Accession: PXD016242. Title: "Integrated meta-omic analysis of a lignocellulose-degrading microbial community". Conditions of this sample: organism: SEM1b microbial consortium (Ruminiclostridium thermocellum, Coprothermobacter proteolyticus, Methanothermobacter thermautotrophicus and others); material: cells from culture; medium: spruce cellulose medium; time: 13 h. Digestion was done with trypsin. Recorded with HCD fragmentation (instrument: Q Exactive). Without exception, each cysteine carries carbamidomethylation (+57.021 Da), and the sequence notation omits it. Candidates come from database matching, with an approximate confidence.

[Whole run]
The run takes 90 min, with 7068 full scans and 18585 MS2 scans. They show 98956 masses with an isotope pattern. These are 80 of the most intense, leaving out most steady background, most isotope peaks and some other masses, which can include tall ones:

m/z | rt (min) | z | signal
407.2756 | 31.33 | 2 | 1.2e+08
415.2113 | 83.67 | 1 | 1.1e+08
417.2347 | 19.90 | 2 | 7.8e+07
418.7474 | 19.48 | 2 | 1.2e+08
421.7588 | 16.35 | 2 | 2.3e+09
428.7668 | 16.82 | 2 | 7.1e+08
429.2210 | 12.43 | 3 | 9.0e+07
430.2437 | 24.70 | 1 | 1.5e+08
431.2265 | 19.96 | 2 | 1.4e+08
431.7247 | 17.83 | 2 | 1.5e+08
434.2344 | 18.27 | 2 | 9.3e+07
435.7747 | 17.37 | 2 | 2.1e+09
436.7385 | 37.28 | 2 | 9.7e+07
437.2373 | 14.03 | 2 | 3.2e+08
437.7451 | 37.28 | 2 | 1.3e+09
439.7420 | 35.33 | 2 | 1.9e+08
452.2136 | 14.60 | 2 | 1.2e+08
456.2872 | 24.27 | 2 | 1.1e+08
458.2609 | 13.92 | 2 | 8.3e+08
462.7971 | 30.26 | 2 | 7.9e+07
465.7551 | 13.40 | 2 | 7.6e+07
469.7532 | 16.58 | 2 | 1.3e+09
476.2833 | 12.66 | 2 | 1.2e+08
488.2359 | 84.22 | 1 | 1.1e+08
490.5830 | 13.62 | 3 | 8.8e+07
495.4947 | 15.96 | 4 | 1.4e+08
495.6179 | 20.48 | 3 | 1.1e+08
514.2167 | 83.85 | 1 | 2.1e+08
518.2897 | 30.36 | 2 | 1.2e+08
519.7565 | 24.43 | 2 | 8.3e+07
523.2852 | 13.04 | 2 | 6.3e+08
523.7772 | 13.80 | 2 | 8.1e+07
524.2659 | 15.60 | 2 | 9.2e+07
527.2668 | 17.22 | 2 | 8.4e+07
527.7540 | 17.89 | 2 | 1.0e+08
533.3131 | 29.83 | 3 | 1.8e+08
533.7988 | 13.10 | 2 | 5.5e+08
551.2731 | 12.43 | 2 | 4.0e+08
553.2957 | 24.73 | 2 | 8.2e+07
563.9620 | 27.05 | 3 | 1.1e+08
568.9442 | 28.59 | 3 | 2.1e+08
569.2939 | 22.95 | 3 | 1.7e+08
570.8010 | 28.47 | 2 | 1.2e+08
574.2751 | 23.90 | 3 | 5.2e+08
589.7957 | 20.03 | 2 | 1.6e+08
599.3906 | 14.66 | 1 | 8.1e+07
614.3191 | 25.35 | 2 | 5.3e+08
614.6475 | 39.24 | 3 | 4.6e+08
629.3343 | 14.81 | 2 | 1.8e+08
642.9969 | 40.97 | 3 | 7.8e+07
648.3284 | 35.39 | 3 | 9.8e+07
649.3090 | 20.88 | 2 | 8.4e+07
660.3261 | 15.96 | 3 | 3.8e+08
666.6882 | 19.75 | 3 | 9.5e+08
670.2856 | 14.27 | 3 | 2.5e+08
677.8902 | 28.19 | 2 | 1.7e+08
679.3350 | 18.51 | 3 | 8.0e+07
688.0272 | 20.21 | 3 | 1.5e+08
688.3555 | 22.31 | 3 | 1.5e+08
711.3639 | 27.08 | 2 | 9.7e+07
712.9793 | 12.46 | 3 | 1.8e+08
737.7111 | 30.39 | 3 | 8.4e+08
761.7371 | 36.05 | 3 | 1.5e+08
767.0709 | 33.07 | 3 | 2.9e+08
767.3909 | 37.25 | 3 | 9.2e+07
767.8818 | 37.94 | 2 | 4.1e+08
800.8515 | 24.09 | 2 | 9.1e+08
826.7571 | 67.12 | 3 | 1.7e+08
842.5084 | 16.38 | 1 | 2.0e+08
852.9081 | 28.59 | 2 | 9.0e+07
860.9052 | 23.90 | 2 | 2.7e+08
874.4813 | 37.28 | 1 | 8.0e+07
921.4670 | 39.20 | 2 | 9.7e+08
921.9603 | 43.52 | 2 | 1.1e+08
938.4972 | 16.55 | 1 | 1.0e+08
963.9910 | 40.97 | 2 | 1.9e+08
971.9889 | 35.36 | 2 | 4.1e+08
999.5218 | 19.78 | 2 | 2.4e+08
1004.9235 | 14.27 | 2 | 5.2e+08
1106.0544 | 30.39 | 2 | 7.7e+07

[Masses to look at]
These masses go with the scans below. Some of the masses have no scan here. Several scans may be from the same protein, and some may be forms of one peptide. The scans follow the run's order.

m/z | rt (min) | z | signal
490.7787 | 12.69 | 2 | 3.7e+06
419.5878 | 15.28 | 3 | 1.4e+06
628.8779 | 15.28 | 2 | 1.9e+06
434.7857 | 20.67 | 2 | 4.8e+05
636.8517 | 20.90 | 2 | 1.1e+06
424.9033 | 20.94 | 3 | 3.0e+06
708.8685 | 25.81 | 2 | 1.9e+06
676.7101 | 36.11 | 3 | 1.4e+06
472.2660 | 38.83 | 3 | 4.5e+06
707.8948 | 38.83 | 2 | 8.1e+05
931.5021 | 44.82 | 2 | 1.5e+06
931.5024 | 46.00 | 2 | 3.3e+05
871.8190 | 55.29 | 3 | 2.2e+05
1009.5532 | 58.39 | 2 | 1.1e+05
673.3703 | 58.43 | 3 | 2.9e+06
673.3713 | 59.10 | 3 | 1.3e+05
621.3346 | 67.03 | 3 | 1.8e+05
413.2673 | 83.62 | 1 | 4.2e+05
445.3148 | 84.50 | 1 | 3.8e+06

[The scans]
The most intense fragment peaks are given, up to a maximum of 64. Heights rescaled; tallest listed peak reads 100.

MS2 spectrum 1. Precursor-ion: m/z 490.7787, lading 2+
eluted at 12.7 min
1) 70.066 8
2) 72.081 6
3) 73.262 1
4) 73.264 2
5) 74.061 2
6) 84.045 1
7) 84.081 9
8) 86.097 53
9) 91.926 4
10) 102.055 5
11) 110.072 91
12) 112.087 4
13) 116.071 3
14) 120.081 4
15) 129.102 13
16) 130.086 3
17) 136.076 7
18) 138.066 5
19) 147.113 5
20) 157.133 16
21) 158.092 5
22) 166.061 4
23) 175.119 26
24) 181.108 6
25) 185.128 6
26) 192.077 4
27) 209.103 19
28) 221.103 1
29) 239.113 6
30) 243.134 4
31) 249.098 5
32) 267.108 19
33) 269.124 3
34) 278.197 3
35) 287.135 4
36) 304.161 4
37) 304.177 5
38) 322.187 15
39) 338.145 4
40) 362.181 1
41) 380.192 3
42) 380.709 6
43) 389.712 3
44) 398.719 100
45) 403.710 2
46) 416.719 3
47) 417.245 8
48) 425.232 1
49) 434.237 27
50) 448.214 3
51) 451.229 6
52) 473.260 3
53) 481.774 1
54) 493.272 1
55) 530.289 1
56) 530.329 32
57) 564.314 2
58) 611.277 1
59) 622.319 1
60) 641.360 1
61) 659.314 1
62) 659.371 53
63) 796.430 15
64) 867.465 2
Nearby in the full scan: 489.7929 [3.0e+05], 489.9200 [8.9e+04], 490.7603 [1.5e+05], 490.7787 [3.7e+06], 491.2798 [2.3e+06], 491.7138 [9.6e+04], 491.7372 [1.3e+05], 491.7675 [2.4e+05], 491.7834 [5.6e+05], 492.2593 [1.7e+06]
Peak annotations: 84.045 imm E-H2O, 86.097 imm L/I, 102.055 imm E, 110.072 imm H, 112.087 imm R-NH3, 157.133 a2, 158.092 y1-NH3, 175.119 y1, 181.108 internal-AH-CO, 185.128 b2, 209.103 internal-AH, 239.113 internal-HE-CO, 243.134 internal-EI, 249.098 internal-HE-H2O, 267.108 internal-HE, 287.135 y2-NH3, 304.161 y2, 304.177 b3-H2O, 322.187 b3, 338.145 internal-AHE, 362.181 internal-HEI-H2O, 380.192 internal-HEI, 389.712 y6-H2O++, 398.719 y6++, 417.245 y3, 425.232 y7-H2O++, 434.237 y7++, 451.229 b4, 481.774 parent-H2O++, 493.272 internal-HEIL, 530.329 y4, 564.314 b5, 641.360 y5-H2O, 659.371 y5, 796.430 y6, 867.465 y7
Best match: LAHEILER
Certainty: high, 90%
Not ruled out: IAHEIIER (very low, 10%)
These differ only by I and L, which have the same mass.

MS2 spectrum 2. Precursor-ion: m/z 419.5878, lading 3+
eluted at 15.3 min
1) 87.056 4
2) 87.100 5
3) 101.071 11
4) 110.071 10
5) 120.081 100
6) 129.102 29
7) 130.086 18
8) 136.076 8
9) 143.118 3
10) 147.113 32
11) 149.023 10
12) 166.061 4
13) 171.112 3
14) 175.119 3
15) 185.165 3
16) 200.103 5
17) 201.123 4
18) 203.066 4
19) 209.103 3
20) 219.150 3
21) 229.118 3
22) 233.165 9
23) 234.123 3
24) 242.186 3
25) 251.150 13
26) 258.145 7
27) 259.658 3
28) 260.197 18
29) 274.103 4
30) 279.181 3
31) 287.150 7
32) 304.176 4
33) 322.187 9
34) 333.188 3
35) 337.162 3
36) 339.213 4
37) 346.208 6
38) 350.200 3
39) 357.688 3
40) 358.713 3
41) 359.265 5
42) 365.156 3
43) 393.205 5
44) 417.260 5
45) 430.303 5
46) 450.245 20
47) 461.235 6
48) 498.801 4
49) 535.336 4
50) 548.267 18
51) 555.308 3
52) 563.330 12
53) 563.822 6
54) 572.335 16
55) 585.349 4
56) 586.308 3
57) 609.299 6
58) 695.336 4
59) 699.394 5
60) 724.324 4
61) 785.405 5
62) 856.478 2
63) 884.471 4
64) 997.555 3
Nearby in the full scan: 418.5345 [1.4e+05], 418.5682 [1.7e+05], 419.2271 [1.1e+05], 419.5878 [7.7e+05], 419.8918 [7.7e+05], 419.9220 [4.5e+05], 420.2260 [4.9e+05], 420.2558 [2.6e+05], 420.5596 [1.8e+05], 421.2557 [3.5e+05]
Peak annotations: 87.056 imm N, 101.071 imm Q, 120.081 imm F, 129.102 y1-H2O, 130.086 y1-NH3, 143.118 internal-AV-CO, 147.113 y1, 171.112 internal-AV, 200.103 internal-QA, 233.165 a2, 242.186 y2-H2O, 260.197 y2, 304.176 internal-FR, 350.200 b6++, 359.265 y3, 417.260 b3, 430.303 y4, 498.801 y9++, 563.822 y10-NH3++, 572.335 y10++, 585.349 b5, 699.394 b6, 997.555 b9
Best match: LFRPANQAVLK
Certainty: very high, 99%
Not ruled out: none
Probable co-eluting peptide: IHAQLFSDAQK, charge 3, m/z 419.89; its peaks: 251.150 b2, 322.187 b3, 346.208 y3, 450.245 b4, 461.235 y4, 548.267 y5, 563.330 b5, 695.336 y6

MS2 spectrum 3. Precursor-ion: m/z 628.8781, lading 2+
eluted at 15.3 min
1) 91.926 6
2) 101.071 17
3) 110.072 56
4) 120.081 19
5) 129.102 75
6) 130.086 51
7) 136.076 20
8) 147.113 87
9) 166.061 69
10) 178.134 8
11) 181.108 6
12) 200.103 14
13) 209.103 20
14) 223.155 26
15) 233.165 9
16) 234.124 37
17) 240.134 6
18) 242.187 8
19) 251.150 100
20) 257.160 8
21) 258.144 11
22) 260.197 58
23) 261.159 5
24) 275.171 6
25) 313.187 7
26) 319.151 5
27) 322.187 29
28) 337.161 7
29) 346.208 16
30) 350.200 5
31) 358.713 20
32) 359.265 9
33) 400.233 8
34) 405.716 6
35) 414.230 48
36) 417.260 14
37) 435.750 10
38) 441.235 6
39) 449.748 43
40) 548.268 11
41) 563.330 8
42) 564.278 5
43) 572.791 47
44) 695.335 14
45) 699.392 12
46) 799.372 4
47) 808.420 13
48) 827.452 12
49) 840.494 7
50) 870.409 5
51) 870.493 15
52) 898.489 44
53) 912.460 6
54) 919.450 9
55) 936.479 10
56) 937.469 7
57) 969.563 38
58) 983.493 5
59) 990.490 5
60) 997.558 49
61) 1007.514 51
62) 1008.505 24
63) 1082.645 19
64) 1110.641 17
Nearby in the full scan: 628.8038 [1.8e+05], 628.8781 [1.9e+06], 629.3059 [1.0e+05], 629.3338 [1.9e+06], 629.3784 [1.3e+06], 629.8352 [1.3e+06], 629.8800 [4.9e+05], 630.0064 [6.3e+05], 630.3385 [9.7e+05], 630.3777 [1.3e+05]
Same neutral mass as scan 2, at another charge and at about the same time. The peaks in common include that scan's b3, b6, b6++, b9, y1, y2 and y3.
Peak annotations: 101.071 imm Q, 120.081 imm F, 129.102 y1-H2O, 130.086 y1-NH3, 147.113 y1, 233.165 a2, 242.187 y2-H2O, 260.197 y2, 261.159 b2, 350.200 b6++, 359.265 y3, 400.233 b3-NH3, 405.716 b7-NH3++, 414.230 b7++, 417.260 b3, 441.235 b8-NH3++, 449.748 b8++, 699.392 b6, 827.452 b7, 840.494 y8, 870.493 a8, 898.489 b8, 969.563 a9, 997.558 b9, 1082.645 a10, 1110.641 b10
Best match: LFRPANQAVLK
Certainty: very high, 99%
Not ruled out: none
Probable co-eluting peptide: IHAQLFSDAQK, charge 2, m/z 629.33; its peaks: 251.150 b2, 275.171 y2, 322.187 b3, 346.208 y3, 548.268 y5, 563.330 b5, 695.335 y6, 808.420 y7, 912.460 b8, 936.479 y8, 983.493 b9, 1007.514 y9

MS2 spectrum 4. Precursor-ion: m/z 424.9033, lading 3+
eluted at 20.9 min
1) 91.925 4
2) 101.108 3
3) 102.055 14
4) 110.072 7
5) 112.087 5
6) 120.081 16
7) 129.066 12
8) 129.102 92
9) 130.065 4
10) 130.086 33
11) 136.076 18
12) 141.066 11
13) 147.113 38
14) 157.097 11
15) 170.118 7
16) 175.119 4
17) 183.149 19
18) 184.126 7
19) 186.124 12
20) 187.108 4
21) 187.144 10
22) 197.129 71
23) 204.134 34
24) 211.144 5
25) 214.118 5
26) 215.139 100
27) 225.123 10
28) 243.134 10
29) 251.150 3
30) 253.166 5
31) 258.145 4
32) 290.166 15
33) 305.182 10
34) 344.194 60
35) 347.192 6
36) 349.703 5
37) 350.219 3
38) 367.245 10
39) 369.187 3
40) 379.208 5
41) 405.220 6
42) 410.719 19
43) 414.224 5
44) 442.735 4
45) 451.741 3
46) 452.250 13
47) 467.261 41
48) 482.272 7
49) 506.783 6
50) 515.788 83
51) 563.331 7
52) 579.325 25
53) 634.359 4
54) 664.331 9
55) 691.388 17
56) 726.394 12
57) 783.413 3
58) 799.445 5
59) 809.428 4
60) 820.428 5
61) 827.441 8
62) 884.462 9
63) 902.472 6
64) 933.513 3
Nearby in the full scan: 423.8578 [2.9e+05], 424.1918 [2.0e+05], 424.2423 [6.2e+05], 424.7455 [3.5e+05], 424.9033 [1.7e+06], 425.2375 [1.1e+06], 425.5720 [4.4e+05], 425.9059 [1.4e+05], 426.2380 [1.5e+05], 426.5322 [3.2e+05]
Peak annotations: 101.108 imm K, 102.055 a1, 112.087 imm R-NH3, 120.081 imm F, 129.102 y1-H2O, 130.086 y1-NH3, 147.113 y1, 183.149 internal-LP-CO, 186.124 y2-H2O, 187.108 y2-NH3, 204.134 y2, 211.144 internal-LP, 215.139 a2, 225.123 b2-H2O, 243.134 b2, 305.182 y3, 344.194 y9+++, 367.245 internal-PIR, 369.187 internal-RPD, 410.719 y7++, 452.250 y4, 467.261 y8++, 482.272 internal-IRPD, 506.783 y9-H2O++, 515.788 y9++, 579.325 internal-PIRPD, 664.331 y6, 726.394 internal-PIRPDF, 820.428 y7, 933.513 y8
Best match: ELPIRPDFTGK
Certainty: very high, 99%
Not ruled out: none

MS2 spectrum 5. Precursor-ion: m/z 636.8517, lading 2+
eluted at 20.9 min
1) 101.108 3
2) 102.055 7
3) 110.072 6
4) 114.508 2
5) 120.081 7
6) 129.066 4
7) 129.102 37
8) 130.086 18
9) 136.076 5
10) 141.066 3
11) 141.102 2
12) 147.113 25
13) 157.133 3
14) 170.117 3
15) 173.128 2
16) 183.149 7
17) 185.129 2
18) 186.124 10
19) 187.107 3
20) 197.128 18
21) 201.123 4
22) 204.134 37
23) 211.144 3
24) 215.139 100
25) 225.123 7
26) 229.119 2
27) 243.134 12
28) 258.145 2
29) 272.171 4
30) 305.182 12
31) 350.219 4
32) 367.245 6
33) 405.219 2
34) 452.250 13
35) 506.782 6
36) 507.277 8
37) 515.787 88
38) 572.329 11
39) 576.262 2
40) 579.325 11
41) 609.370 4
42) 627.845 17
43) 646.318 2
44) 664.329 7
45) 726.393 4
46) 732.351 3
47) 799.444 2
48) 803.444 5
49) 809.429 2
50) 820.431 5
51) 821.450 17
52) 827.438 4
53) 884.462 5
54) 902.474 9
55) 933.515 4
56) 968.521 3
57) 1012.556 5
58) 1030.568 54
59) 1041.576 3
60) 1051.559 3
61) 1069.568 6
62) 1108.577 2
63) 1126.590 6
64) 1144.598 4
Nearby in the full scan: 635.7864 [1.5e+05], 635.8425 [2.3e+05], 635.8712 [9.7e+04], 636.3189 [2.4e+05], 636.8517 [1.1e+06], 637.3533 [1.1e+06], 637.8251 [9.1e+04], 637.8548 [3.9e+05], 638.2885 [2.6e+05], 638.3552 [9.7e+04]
The same neutral mass as scan 4, at another charge and at about the same time. Recurring here: that scan's y1, y2, y3, y4, y6, y7, y8 and y9++.
Peak annotations: 101.108 imm K, 102.055 a1, 120.081 imm F, 129.102 y1-H2O, 130.086 y1-NH3, 147.113 y1, 183.149 internal-LP-CO, 186.124 y2-H2O, 187.107 y2-NH3, 204.134 y2, 211.144 internal-LP, 215.139 a2, 225.123 b2-H2O, 243.134 b2, 305.182 y3, 367.245 internal-PIR, 452.250 y4, 506.782 y9-H2O++, 507.277 y9-NH3++, 515.787 y9++, 572.329 y10++, 579.325 internal-PIRPD, 609.370 b5, 627.845 parent-H2O++, 646.318 y6-H2O, 664.329 y6, 726.393 internal-PIRPDF, 803.444 b7-H2O, 820.431 y7, 821.450 b7, 933.515 y8, 968.521 b8, 1012.556 y9-H2O, 1030.568 y9, 1041.576 a9, 1051.559 b9-H2O, 1069.568 b9, 1108.577 b10-H2O, 1126.590 b10
Best match: ELPIRPDFTGK
Certainty: very high, 99%
Not ruled out: none

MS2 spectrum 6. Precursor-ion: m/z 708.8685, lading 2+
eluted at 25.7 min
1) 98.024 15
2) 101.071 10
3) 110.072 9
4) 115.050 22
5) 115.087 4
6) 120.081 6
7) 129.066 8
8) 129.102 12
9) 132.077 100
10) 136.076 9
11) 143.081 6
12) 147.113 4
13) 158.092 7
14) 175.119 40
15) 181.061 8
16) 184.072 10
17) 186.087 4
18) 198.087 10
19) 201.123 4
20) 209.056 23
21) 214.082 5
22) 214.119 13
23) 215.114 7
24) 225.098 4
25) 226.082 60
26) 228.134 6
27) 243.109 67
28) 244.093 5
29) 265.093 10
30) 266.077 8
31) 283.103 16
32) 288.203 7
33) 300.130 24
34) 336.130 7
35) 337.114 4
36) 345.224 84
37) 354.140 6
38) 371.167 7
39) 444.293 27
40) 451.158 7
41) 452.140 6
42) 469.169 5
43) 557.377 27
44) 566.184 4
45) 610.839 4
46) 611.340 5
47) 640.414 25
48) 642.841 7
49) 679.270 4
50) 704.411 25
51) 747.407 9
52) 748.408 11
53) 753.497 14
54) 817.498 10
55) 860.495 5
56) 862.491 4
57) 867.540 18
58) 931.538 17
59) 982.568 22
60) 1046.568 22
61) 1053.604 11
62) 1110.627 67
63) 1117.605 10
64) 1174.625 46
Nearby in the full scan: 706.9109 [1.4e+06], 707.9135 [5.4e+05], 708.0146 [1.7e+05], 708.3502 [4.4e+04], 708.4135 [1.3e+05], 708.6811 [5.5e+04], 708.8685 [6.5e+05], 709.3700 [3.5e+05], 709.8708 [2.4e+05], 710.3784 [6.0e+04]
Peak annotations: 101.071 imm Q, 129.066 internal-GA, 158.092 y1-NH3, 175.119 y1, 186.087 internal-QG, 215.114 a2, 225.098 b2-H2O, 226.082 b2-NH3, 228.134 internal-NL, 243.109 b2, 244.093 internal-GAD, 283.103 b3-NH3, 288.203 y2, 300.130 b3, 345.224 y3, 354.140 b4-NH3, 371.167 b4, 444.293 y4, 469.169 b5-NH3, 557.377 y5, 640.414 y6-CH4SO, 642.841 y12-H2O++, 704.411 y6, 753.497 y7-CH4SO, 817.498 y7, 867.540 y8-CH4SO, 931.538 y8, 982.568 y9-CH4SO, 1046.568 y9, 1053.604 y10-CH4SO, 1110.627 y11-CH4SO, 1117.605 y10, 1174.625 y11
Best match: NQGADNLM[+15.9949]LVGIR
Certainty: very high, 99%
Not ruled out: none

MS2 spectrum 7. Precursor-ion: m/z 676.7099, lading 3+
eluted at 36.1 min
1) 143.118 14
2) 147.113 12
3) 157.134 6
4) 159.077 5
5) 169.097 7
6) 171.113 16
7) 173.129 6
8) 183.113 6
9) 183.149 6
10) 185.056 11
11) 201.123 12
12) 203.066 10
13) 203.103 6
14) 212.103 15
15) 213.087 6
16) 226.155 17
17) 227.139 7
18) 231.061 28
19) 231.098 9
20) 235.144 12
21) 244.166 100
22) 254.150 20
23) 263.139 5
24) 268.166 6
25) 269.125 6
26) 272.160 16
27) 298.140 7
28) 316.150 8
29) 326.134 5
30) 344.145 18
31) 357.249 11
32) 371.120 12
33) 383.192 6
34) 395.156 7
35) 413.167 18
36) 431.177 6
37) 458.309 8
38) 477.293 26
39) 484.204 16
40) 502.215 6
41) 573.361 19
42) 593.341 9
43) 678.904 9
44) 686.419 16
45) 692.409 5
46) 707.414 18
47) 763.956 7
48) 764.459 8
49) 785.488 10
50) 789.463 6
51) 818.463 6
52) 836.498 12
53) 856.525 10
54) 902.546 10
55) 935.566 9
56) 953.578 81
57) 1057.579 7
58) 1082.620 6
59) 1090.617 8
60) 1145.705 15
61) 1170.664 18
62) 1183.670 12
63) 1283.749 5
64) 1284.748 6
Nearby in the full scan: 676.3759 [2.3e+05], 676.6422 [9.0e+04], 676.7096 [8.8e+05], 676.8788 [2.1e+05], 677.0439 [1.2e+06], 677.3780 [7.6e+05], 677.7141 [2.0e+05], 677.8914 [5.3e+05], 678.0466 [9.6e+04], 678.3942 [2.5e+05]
Peak annotations: 147.113 y1, 159.077 internal-SA, 173.129 internal-LS-CO, 183.113 internal-LS-H2O, 201.123 internal-LS, 203.066 a2, 212.103 internal-PN, 226.155 y2-H2O, 227.139 y2-NH3, 231.061 b2, 244.166 y2, 268.166 internal-LGP, 269.125 internal-GPN, 316.150 a3, 326.134 b3-H2O, 344.145 b3, 357.249 y3, 413.167 b4-H2O, 431.177 b4, 484.204 b5-H2O, 502.215 b5, 573.361 y10++, 678.904 y12++, 707.414 y13++, 763.956 y14++, 764.459 y14++ iso1, 836.498 y7, 935.566 y8, 1145.705 y10
Best match: DDLSALGPNPIVHQTIIPK
Certainty: very high, 99%
Not ruled out: none
Probable co-eluting peptide: AVTEPAVLDVIAR, charge 2, m/z 677.39; its peaks: 171.113 b2, 272.160 b3, 458.309 y4, 686.419 y6, 785.488 y7, 856.525 y8, 953.578 y9, 1082.620 y10, 1183.670 y11

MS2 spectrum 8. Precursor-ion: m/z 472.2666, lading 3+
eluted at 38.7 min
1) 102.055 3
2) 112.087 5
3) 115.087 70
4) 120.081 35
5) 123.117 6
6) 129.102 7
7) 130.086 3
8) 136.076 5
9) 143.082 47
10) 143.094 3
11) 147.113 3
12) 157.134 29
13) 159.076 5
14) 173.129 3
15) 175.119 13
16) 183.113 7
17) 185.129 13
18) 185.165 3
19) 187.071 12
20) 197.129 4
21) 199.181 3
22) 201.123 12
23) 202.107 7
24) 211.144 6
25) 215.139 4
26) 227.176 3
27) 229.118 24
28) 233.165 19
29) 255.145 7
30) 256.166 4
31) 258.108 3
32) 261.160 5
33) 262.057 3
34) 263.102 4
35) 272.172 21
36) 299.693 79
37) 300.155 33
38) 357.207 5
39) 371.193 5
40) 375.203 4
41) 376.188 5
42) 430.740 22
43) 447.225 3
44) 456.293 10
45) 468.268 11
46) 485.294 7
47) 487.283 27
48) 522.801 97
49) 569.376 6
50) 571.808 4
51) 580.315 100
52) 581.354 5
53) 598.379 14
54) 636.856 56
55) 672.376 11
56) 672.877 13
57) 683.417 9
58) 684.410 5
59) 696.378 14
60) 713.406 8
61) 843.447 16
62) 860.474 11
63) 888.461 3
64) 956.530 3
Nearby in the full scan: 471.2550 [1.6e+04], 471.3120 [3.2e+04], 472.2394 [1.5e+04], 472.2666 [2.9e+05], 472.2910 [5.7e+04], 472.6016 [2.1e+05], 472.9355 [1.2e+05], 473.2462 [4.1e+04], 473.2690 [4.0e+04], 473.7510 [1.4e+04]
Peak annotations: 112.087 imm R-NH3, 115.087 a2, 120.081 imm F, 143.082 b2, 157.134 internal-AL-CO, 159.076 internal-DA-CO, 175.119 y1, 185.129 internal-AL, 187.071 internal-DA, 201.123 internal-LD-CO, 229.118 internal-LD, 233.165 internal-LF-CO, 255.145 y2-NH3, 256.166 b3, 261.160 internal-LF, 263.102 internal-FD, 272.172 y2, 299.693 y5++, 300.155 internal-ALD, 357.207 y6++, 371.193 b4, 376.188 internal-LFD, 430.740 y7++, 447.225 internal-DALF, 468.268 y4-NH3, 485.294 y4, 487.283 y8++, 522.801 y9++, 580.315 y10++, 581.354 y5-NH3, 598.379 y5, 636.856 y11++, 672.376 y12++, 672.877 y12++ iso1, 696.378 y6-NH3, 713.406 y6, 843.447 y7-NH3, 860.474 y7, 956.530 y8-NH3
Best match: AALDALFDLGRPR
Certainty: very high, 99%
Not ruled out: none

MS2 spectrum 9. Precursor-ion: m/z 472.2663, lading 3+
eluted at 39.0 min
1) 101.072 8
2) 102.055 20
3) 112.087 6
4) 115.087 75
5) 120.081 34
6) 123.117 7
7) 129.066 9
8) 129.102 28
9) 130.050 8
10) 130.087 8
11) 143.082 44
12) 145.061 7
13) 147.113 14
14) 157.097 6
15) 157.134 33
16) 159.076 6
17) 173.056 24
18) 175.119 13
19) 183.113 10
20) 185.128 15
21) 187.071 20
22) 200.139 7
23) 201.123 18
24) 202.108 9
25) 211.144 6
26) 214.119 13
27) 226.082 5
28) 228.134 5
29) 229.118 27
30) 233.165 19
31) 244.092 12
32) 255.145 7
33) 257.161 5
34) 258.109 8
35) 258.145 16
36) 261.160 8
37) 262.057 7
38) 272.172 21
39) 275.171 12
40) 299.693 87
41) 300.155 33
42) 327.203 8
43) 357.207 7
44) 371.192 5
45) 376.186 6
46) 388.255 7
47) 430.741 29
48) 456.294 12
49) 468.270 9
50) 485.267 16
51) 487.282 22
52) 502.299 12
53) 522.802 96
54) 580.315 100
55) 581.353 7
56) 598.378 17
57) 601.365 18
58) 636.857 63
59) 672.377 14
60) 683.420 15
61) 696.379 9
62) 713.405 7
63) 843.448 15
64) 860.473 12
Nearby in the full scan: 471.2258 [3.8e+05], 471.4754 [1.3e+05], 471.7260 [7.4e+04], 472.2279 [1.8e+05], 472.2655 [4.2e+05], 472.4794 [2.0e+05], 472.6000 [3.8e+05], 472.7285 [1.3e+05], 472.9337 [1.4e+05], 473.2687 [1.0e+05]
The same precursor as scan 8 and at about the same time. Recurring here: scan 8's y6++, y7, y7++, y8++, y9++, y10++, y11++ and y12++.
Peak annotations: 112.087 imm R-NH3, 115.087 a2, 120.081 imm F, 143.082 b2, 157.134 internal-AL-CO, 159.076 internal-DA-CO, 175.119 y1, 185.128 internal-AL, 187.071 internal-DA, 201.123 internal-LD-CO, 229.118 internal-LD, 233.165 internal-LF-CO, 255.145 y2-NH3, 261.160 internal-LF, 272.172 y2, 299.693 y5++, 300.155 internal-ALD, 357.207 y6++, 371.192 b4, 376.186 internal-LFD, 430.741 y7++, 468.270 y4-NH3, 487.282 y8++, 522.802 y9++, 580.315 y10++, 581.353 y5-NH3, 598.378 y5, 636.857 y11++, 672.377 y12++, 696.379 y6-NH3, 713.405 y6, 843.448 y7-NH3, 860.473 y7
Best match: AALDALFDLGRPR
Certainty: very high, 99%
Not ruled out: none

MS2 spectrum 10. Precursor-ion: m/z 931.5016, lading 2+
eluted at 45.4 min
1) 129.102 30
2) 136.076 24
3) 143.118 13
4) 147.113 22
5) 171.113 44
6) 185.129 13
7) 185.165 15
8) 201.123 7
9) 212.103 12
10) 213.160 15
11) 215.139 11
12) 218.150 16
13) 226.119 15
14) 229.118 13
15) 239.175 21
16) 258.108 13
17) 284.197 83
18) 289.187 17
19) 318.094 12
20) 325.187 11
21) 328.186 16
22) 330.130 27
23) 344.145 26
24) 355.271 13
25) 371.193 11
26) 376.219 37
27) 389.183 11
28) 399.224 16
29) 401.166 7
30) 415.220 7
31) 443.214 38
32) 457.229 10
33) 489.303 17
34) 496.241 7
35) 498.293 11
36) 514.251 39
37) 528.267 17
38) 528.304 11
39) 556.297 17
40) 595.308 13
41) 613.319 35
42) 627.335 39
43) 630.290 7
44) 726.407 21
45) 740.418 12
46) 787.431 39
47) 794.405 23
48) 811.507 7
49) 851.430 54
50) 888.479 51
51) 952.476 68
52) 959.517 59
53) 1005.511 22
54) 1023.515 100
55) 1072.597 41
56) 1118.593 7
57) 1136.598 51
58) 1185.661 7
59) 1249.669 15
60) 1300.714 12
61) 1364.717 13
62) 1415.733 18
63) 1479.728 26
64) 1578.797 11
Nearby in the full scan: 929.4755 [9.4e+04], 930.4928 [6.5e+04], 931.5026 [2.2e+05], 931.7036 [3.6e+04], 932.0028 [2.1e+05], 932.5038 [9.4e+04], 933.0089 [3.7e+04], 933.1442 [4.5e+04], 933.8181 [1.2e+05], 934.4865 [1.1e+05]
Peak annotations: 136.076 imm Y, 328.186 internal-LVD, 330.130 b3, 401.166 b4, 443.214 internal-LVDD, 496.241 b5-H2O, 514.251 b5, 627.335 b6, 726.407 b7, 1005.511 y9-H2O, 1023.515 y9, 1118.593 y10-H2O, 1136.598 y10, 1249.669 b12-H2O
Best match: VDDAIIVLVDDVVYTGR
Certainty: high, 90%
Not ruled out: none

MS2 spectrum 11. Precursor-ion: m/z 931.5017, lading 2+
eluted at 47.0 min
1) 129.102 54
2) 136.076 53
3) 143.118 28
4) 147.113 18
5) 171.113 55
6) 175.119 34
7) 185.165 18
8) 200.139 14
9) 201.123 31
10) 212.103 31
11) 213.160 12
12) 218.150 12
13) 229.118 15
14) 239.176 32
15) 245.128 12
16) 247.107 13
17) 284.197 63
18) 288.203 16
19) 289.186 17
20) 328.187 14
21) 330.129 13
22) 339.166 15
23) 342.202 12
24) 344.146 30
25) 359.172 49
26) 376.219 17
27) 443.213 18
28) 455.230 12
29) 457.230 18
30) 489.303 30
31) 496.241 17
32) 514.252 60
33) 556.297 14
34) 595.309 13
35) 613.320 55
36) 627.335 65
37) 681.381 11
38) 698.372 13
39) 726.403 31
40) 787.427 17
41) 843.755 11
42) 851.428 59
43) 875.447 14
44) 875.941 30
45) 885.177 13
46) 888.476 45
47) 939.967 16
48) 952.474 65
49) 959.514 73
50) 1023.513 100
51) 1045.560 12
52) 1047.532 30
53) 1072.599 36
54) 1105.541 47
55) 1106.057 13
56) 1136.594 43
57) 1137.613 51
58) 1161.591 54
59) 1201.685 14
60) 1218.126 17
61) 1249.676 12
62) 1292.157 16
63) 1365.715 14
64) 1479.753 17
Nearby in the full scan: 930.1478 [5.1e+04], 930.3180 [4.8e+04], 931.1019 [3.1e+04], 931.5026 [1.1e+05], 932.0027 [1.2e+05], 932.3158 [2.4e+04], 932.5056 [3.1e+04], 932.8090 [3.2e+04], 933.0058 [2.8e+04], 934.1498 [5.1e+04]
Same precursor as scan 10, but 2 min later. Shared peaks include scan 10's b3, b5, b6, b7, y9 and y10.
Peak annotations: 136.076 imm Y, 175.119 y1, 328.187 internal-LVD, 330.129 b3, 443.213 internal-LVDD, 496.241 b5-H2O, 514.252 b5, 627.335 b6, 726.403 b7, 1023.513 y9, 1136.594 y10, 1249.676 b12-H2O
Best match: VDDAIIVLVDDVVYTGR
Certainty: high, 90%
Not ruled out: none

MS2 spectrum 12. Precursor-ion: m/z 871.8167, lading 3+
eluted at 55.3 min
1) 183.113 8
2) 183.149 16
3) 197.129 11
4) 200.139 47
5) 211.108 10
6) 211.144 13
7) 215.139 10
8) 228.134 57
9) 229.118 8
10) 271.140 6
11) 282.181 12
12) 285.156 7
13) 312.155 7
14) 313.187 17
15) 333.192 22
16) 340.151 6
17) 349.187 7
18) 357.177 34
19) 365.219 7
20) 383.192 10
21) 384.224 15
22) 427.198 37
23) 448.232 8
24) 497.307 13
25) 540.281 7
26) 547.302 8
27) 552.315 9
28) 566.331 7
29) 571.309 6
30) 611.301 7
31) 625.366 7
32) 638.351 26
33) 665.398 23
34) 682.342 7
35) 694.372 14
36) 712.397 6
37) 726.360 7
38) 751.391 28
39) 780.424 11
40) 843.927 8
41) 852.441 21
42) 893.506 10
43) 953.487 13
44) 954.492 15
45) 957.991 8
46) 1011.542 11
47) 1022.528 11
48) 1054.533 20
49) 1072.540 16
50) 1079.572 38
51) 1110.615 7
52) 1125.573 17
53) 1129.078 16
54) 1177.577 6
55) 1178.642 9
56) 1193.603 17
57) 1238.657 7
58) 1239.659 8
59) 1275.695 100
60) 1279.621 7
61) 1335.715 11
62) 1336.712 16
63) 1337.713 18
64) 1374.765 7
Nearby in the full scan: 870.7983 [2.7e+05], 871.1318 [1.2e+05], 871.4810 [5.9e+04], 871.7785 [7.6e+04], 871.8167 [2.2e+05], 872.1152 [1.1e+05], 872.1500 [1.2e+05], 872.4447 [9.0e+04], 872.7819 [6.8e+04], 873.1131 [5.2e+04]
Peak annotations: 271.140 internal-AQA, 285.156 internal-GVQ, 313.187 b3, 383.192 internal-PVGE, 384.224 b4, 497.307 b5, 552.315 y4, 611.301 internal-PVGELD, 625.366 b6, 638.351 y11++, 665.398 y5, 712.397 b7, 780.424 y6, 893.506 y7, 1011.542 b10, 1079.572 y9, 1110.615 b11, 1178.642 y10, 1275.695 y11, 1374.765 y12
Best match: LAQAIQSIEGVQVPVGELDITLYR at M+1
Certainty: high, 95%
Not ruled out: none

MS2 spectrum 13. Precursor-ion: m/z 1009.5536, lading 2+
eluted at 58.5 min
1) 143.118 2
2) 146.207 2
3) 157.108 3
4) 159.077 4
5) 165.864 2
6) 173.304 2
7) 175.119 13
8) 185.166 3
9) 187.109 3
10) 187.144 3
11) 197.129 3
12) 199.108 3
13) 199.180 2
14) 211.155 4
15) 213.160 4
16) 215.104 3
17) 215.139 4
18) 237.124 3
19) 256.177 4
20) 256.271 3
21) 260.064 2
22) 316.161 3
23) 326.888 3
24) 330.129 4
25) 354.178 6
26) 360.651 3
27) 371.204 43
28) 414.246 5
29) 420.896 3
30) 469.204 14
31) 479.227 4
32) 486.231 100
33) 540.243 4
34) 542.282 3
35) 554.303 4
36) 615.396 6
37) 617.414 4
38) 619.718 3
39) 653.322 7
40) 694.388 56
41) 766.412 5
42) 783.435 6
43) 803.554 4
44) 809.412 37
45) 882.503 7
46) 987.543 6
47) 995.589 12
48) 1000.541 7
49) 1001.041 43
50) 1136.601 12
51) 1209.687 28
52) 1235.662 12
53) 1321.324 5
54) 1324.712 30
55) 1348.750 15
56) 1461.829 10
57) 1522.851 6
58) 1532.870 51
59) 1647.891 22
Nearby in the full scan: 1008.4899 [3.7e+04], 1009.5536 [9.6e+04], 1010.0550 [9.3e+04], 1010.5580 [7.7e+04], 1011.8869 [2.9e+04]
Relative to scan 11, this peptide measures about 156.10 Da heavier. Recurring here: scan 11's y1 and y10. Shifted by that mass: scan 11's b3 to 486.231 (b4 here), b6 to 783.435 (b7 here), b7 to 882.503 (b8 here).
Peak annotations: 157.108 y1-H2O, 159.077 internal-TG, 175.119 y1, 185.166 internal-IV-CO, 187.109 internal-VD-CO, 213.160 internal-IV, 215.104 internal-VD, 256.177 b2, 316.161 y3-NH3, 330.129 internal-VDD, 354.178 b3-NH3, 371.204 b3, 469.204 b4-NH3, 479.227 y4-NH3, 486.231 b4, 540.243 b5-NH3, 653.322 b6-NH3, 694.388 y6, 766.412 b7-NH3, 783.435 b7, 809.412 y7, 882.503 b8, 995.589 b9, 1000.541 parent-H2O++, 1001.041 parent-NH3++, 1136.601 y10, 1209.687 b11, 1235.662 y11, 1324.712 b12, 1348.750 y12, 1461.829 y13, 1522.851 b14, 1532.870 y14, 1647.891 y15
Best match: RVDDAIIVLVDDVVYTGR
Certainty: very high, 99%
Not ruled out: none

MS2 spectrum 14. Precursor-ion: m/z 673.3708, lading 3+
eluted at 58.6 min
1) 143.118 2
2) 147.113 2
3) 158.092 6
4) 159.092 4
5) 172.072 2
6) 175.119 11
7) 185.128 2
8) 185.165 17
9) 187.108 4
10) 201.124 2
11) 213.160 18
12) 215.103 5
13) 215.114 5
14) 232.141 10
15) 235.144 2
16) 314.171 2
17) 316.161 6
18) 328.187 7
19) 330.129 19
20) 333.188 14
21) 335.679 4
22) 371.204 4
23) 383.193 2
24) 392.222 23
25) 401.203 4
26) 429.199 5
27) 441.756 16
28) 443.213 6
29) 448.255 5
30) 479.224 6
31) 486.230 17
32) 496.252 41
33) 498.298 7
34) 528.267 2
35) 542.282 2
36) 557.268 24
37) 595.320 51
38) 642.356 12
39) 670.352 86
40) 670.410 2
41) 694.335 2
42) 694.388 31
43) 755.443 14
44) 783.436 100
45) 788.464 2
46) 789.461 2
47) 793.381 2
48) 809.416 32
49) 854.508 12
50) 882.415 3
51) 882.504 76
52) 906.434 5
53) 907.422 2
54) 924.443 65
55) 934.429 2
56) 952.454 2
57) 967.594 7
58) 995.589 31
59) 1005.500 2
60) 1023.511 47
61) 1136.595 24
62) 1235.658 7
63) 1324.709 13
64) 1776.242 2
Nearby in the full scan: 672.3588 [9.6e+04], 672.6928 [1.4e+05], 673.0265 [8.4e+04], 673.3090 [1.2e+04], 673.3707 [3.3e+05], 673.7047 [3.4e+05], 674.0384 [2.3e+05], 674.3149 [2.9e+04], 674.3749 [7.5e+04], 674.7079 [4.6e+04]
Same neutral mass as scan 13, at another charge and at about the same time. The peaks in common include that scan's b8, b9, b12, y1, y6, y7, y10 and y11.
Peak annotations: 158.092 y1-NH3, 175.119 y1, 185.128 internal-AI, 185.165 internal-IV-CO, 187.108 internal-VD-CO, 213.160 internal-IV, 215.103 internal-VD, 215.114 y2-NH3, 232.141 y2, 314.171 internal-DVV, 316.161 y3-NH3, 328.187 internal-LVD, 330.129 internal-VDD, 333.188 y3, 335.679 b6++, 371.204 b3, 392.222 b7++, 429.199 internal-VDDV, 441.756 b8++, 443.213 internal-LVDD, 479.224 y4-NH3, 486.230 b4, 496.252 y4, 498.298 b9++, 557.268 b5, 595.320 y5, 642.356 a6, 670.352 b6, 694.388 y6, 755.443 a7, 783.436 b7, 809.416 y7, 854.508 a8, 882.504 b8, 906.434 y8-H2O, 907.422 y8-NH3, 924.443 y8, 967.594 a9, 995.589 b9, 1005.500 y9-H2O, 1023.511 y9, 1136.595 y10, 1235.658 y11, 1324.709 b12
Best match: RVDDAIIVLVDDVVYTGR
Certainty: very high, 99%
Not ruled out: none

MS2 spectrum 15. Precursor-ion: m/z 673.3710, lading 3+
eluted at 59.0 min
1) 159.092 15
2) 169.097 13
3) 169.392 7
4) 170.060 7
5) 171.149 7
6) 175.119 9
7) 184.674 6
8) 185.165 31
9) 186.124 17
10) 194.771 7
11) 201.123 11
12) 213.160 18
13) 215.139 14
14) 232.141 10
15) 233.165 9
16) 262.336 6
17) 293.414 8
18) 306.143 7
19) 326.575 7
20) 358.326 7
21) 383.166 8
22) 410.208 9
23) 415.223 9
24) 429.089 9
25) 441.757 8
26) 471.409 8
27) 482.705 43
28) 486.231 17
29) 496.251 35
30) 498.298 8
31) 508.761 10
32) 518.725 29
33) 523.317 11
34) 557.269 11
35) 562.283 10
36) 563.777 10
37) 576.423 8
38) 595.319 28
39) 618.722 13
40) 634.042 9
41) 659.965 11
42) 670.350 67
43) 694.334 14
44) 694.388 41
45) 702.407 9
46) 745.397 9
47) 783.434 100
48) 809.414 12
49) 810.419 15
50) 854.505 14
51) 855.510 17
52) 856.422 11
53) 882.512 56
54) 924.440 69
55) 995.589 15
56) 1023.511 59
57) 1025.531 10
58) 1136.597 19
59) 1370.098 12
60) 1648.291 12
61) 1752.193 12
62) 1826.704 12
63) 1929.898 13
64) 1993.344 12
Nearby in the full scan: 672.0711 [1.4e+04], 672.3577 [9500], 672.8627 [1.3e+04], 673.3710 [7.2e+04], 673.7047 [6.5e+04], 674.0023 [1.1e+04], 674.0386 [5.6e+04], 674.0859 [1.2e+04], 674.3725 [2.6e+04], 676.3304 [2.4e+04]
The same precursor as scan 14 and at about the same time. Recurring here: that scan's y2, y4, y5, y6, y7, y8, y9 and y10.
Peak annotations: 175.119 y1, 185.165 internal-IV-CO, 213.160 internal-IV, 232.141 y2, 441.757 b8++, 486.231 b4, 496.251 y4, 498.298 b9++, 557.269 b5, 595.319 y5, 670.350 b6, 694.388 y6, 783.434 b7, 809.414 y7, 854.505 a8, 882.512 b8, 924.440 y8, 995.589 b9, 1023.511 y9, 1136.597 y10
Best match: RVDDAIIVLVDDVVYTGR
Certainty: very high, 99%
Not ruled out: none

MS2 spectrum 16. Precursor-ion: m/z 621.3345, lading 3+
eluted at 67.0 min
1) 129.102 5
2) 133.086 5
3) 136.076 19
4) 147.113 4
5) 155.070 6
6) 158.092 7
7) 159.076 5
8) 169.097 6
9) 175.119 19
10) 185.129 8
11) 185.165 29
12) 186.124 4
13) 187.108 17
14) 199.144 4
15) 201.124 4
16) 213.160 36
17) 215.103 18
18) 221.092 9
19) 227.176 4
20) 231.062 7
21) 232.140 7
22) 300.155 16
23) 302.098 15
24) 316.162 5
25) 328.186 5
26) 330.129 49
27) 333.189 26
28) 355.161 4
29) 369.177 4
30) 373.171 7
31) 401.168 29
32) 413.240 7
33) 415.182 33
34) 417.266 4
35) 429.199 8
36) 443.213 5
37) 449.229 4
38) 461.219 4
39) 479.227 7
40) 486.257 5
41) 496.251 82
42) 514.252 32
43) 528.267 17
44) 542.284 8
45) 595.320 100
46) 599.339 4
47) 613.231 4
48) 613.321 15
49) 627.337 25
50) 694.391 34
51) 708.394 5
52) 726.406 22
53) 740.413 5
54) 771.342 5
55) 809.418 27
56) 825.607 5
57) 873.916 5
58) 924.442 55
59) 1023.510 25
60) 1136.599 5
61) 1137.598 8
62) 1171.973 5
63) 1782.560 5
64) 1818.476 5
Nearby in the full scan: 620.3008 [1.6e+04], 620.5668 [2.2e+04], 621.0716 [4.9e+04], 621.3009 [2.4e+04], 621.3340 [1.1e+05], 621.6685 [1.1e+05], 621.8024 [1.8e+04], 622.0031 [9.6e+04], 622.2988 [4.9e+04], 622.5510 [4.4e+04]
The same neutral mass as scan 10, at another charge, but 22 min later. Recurring here: scan 10's b3, b4, b5, b6, b7, y9 and y10.
Peak annotations: 136.076 imm Y, 158.092 y1-NH3, 159.076 internal-TG, 175.119 y1, 185.129 internal-AI, 185.165 internal-IV-CO, 187.108 a2, 199.144 internal-VV, 213.160 internal-IV, 215.103 b2, 227.176 internal-II, 231.062 internal-DD, 232.140 y2, 300.155 internal-DAI, 302.098 internal-DDA, 316.162 y3-NH3, 328.186 internal-LVD, 330.129 b3, 333.189 y3, 373.171 a4, 401.168 b4, 413.240 internal-DAII, 415.182 internal-DDAI, 429.199 internal-VDDV, 443.213 internal-LVDD, 479.227 y4-NH3, 486.257 a5, 496.251 y4, 514.252 b5, 595.320 y5, 599.339 a6, 627.337 b6, 694.391 y6, 708.394 b7-H2O, 726.406 b7, 809.418 y7, 924.442 y8, 1023.510 y9, 1136.599 y10
Best match: VDDAIIVLVDDVVYTGR
Certainty: very high, 99%
Not ruled out: none

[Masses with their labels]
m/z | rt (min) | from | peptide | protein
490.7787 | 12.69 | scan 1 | LAHEILER | pyrR
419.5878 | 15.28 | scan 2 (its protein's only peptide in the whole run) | LFRPANQAVLK | rplT (rests on one peptide)
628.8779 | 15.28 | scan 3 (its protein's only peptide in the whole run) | LFRPANQAVLK | rplT (rests on one peptide)
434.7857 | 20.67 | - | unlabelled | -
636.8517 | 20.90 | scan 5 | ELPIRPDFTGK | pyrR
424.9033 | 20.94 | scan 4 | ELPIRPDFTGK | pyrR
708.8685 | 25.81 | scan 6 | NQGADNLM[+15.9949]LVGIR | pyrR
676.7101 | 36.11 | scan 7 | DDLSALGPNPIVHQTIIPK | pyrR
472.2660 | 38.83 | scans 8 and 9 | AALDALFDLGRPR | pyrR
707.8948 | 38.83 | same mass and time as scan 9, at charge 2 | AALDALFDLGRPR | pyrR
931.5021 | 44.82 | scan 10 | VDDAIIVLVDDVVYTGR | pyrR
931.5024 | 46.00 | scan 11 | VDDAIIVLVDDVVYTGR | pyrR
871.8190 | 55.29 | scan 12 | LAQAIQSIEGVQVPVGELDITLYR at M+1 | pyrR
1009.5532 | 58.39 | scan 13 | RVDDAIIVLVDDVVYTGR | pyrR
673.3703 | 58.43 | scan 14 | RVDDAIIVLVDDVVYTGR | pyrR
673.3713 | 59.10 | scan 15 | RVDDAIIVLVDDVVYTGR | pyrR
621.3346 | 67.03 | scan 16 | VDDAIIVLVDDVVYTGR | pyrR
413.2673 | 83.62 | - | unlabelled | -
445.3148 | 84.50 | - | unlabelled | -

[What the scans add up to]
- Scans 1, 4, 5, 6, 7, 8, 9, 10, 11, 12, 13, 14, 15 and 16: 8 peptides of Bifunctional protein PyrR (pyrR, B5YA16, Coprothermobacter proteolyticus). These scans cover residues 23-43, 53-113, 117-129 and 143-153 of its 183 residues.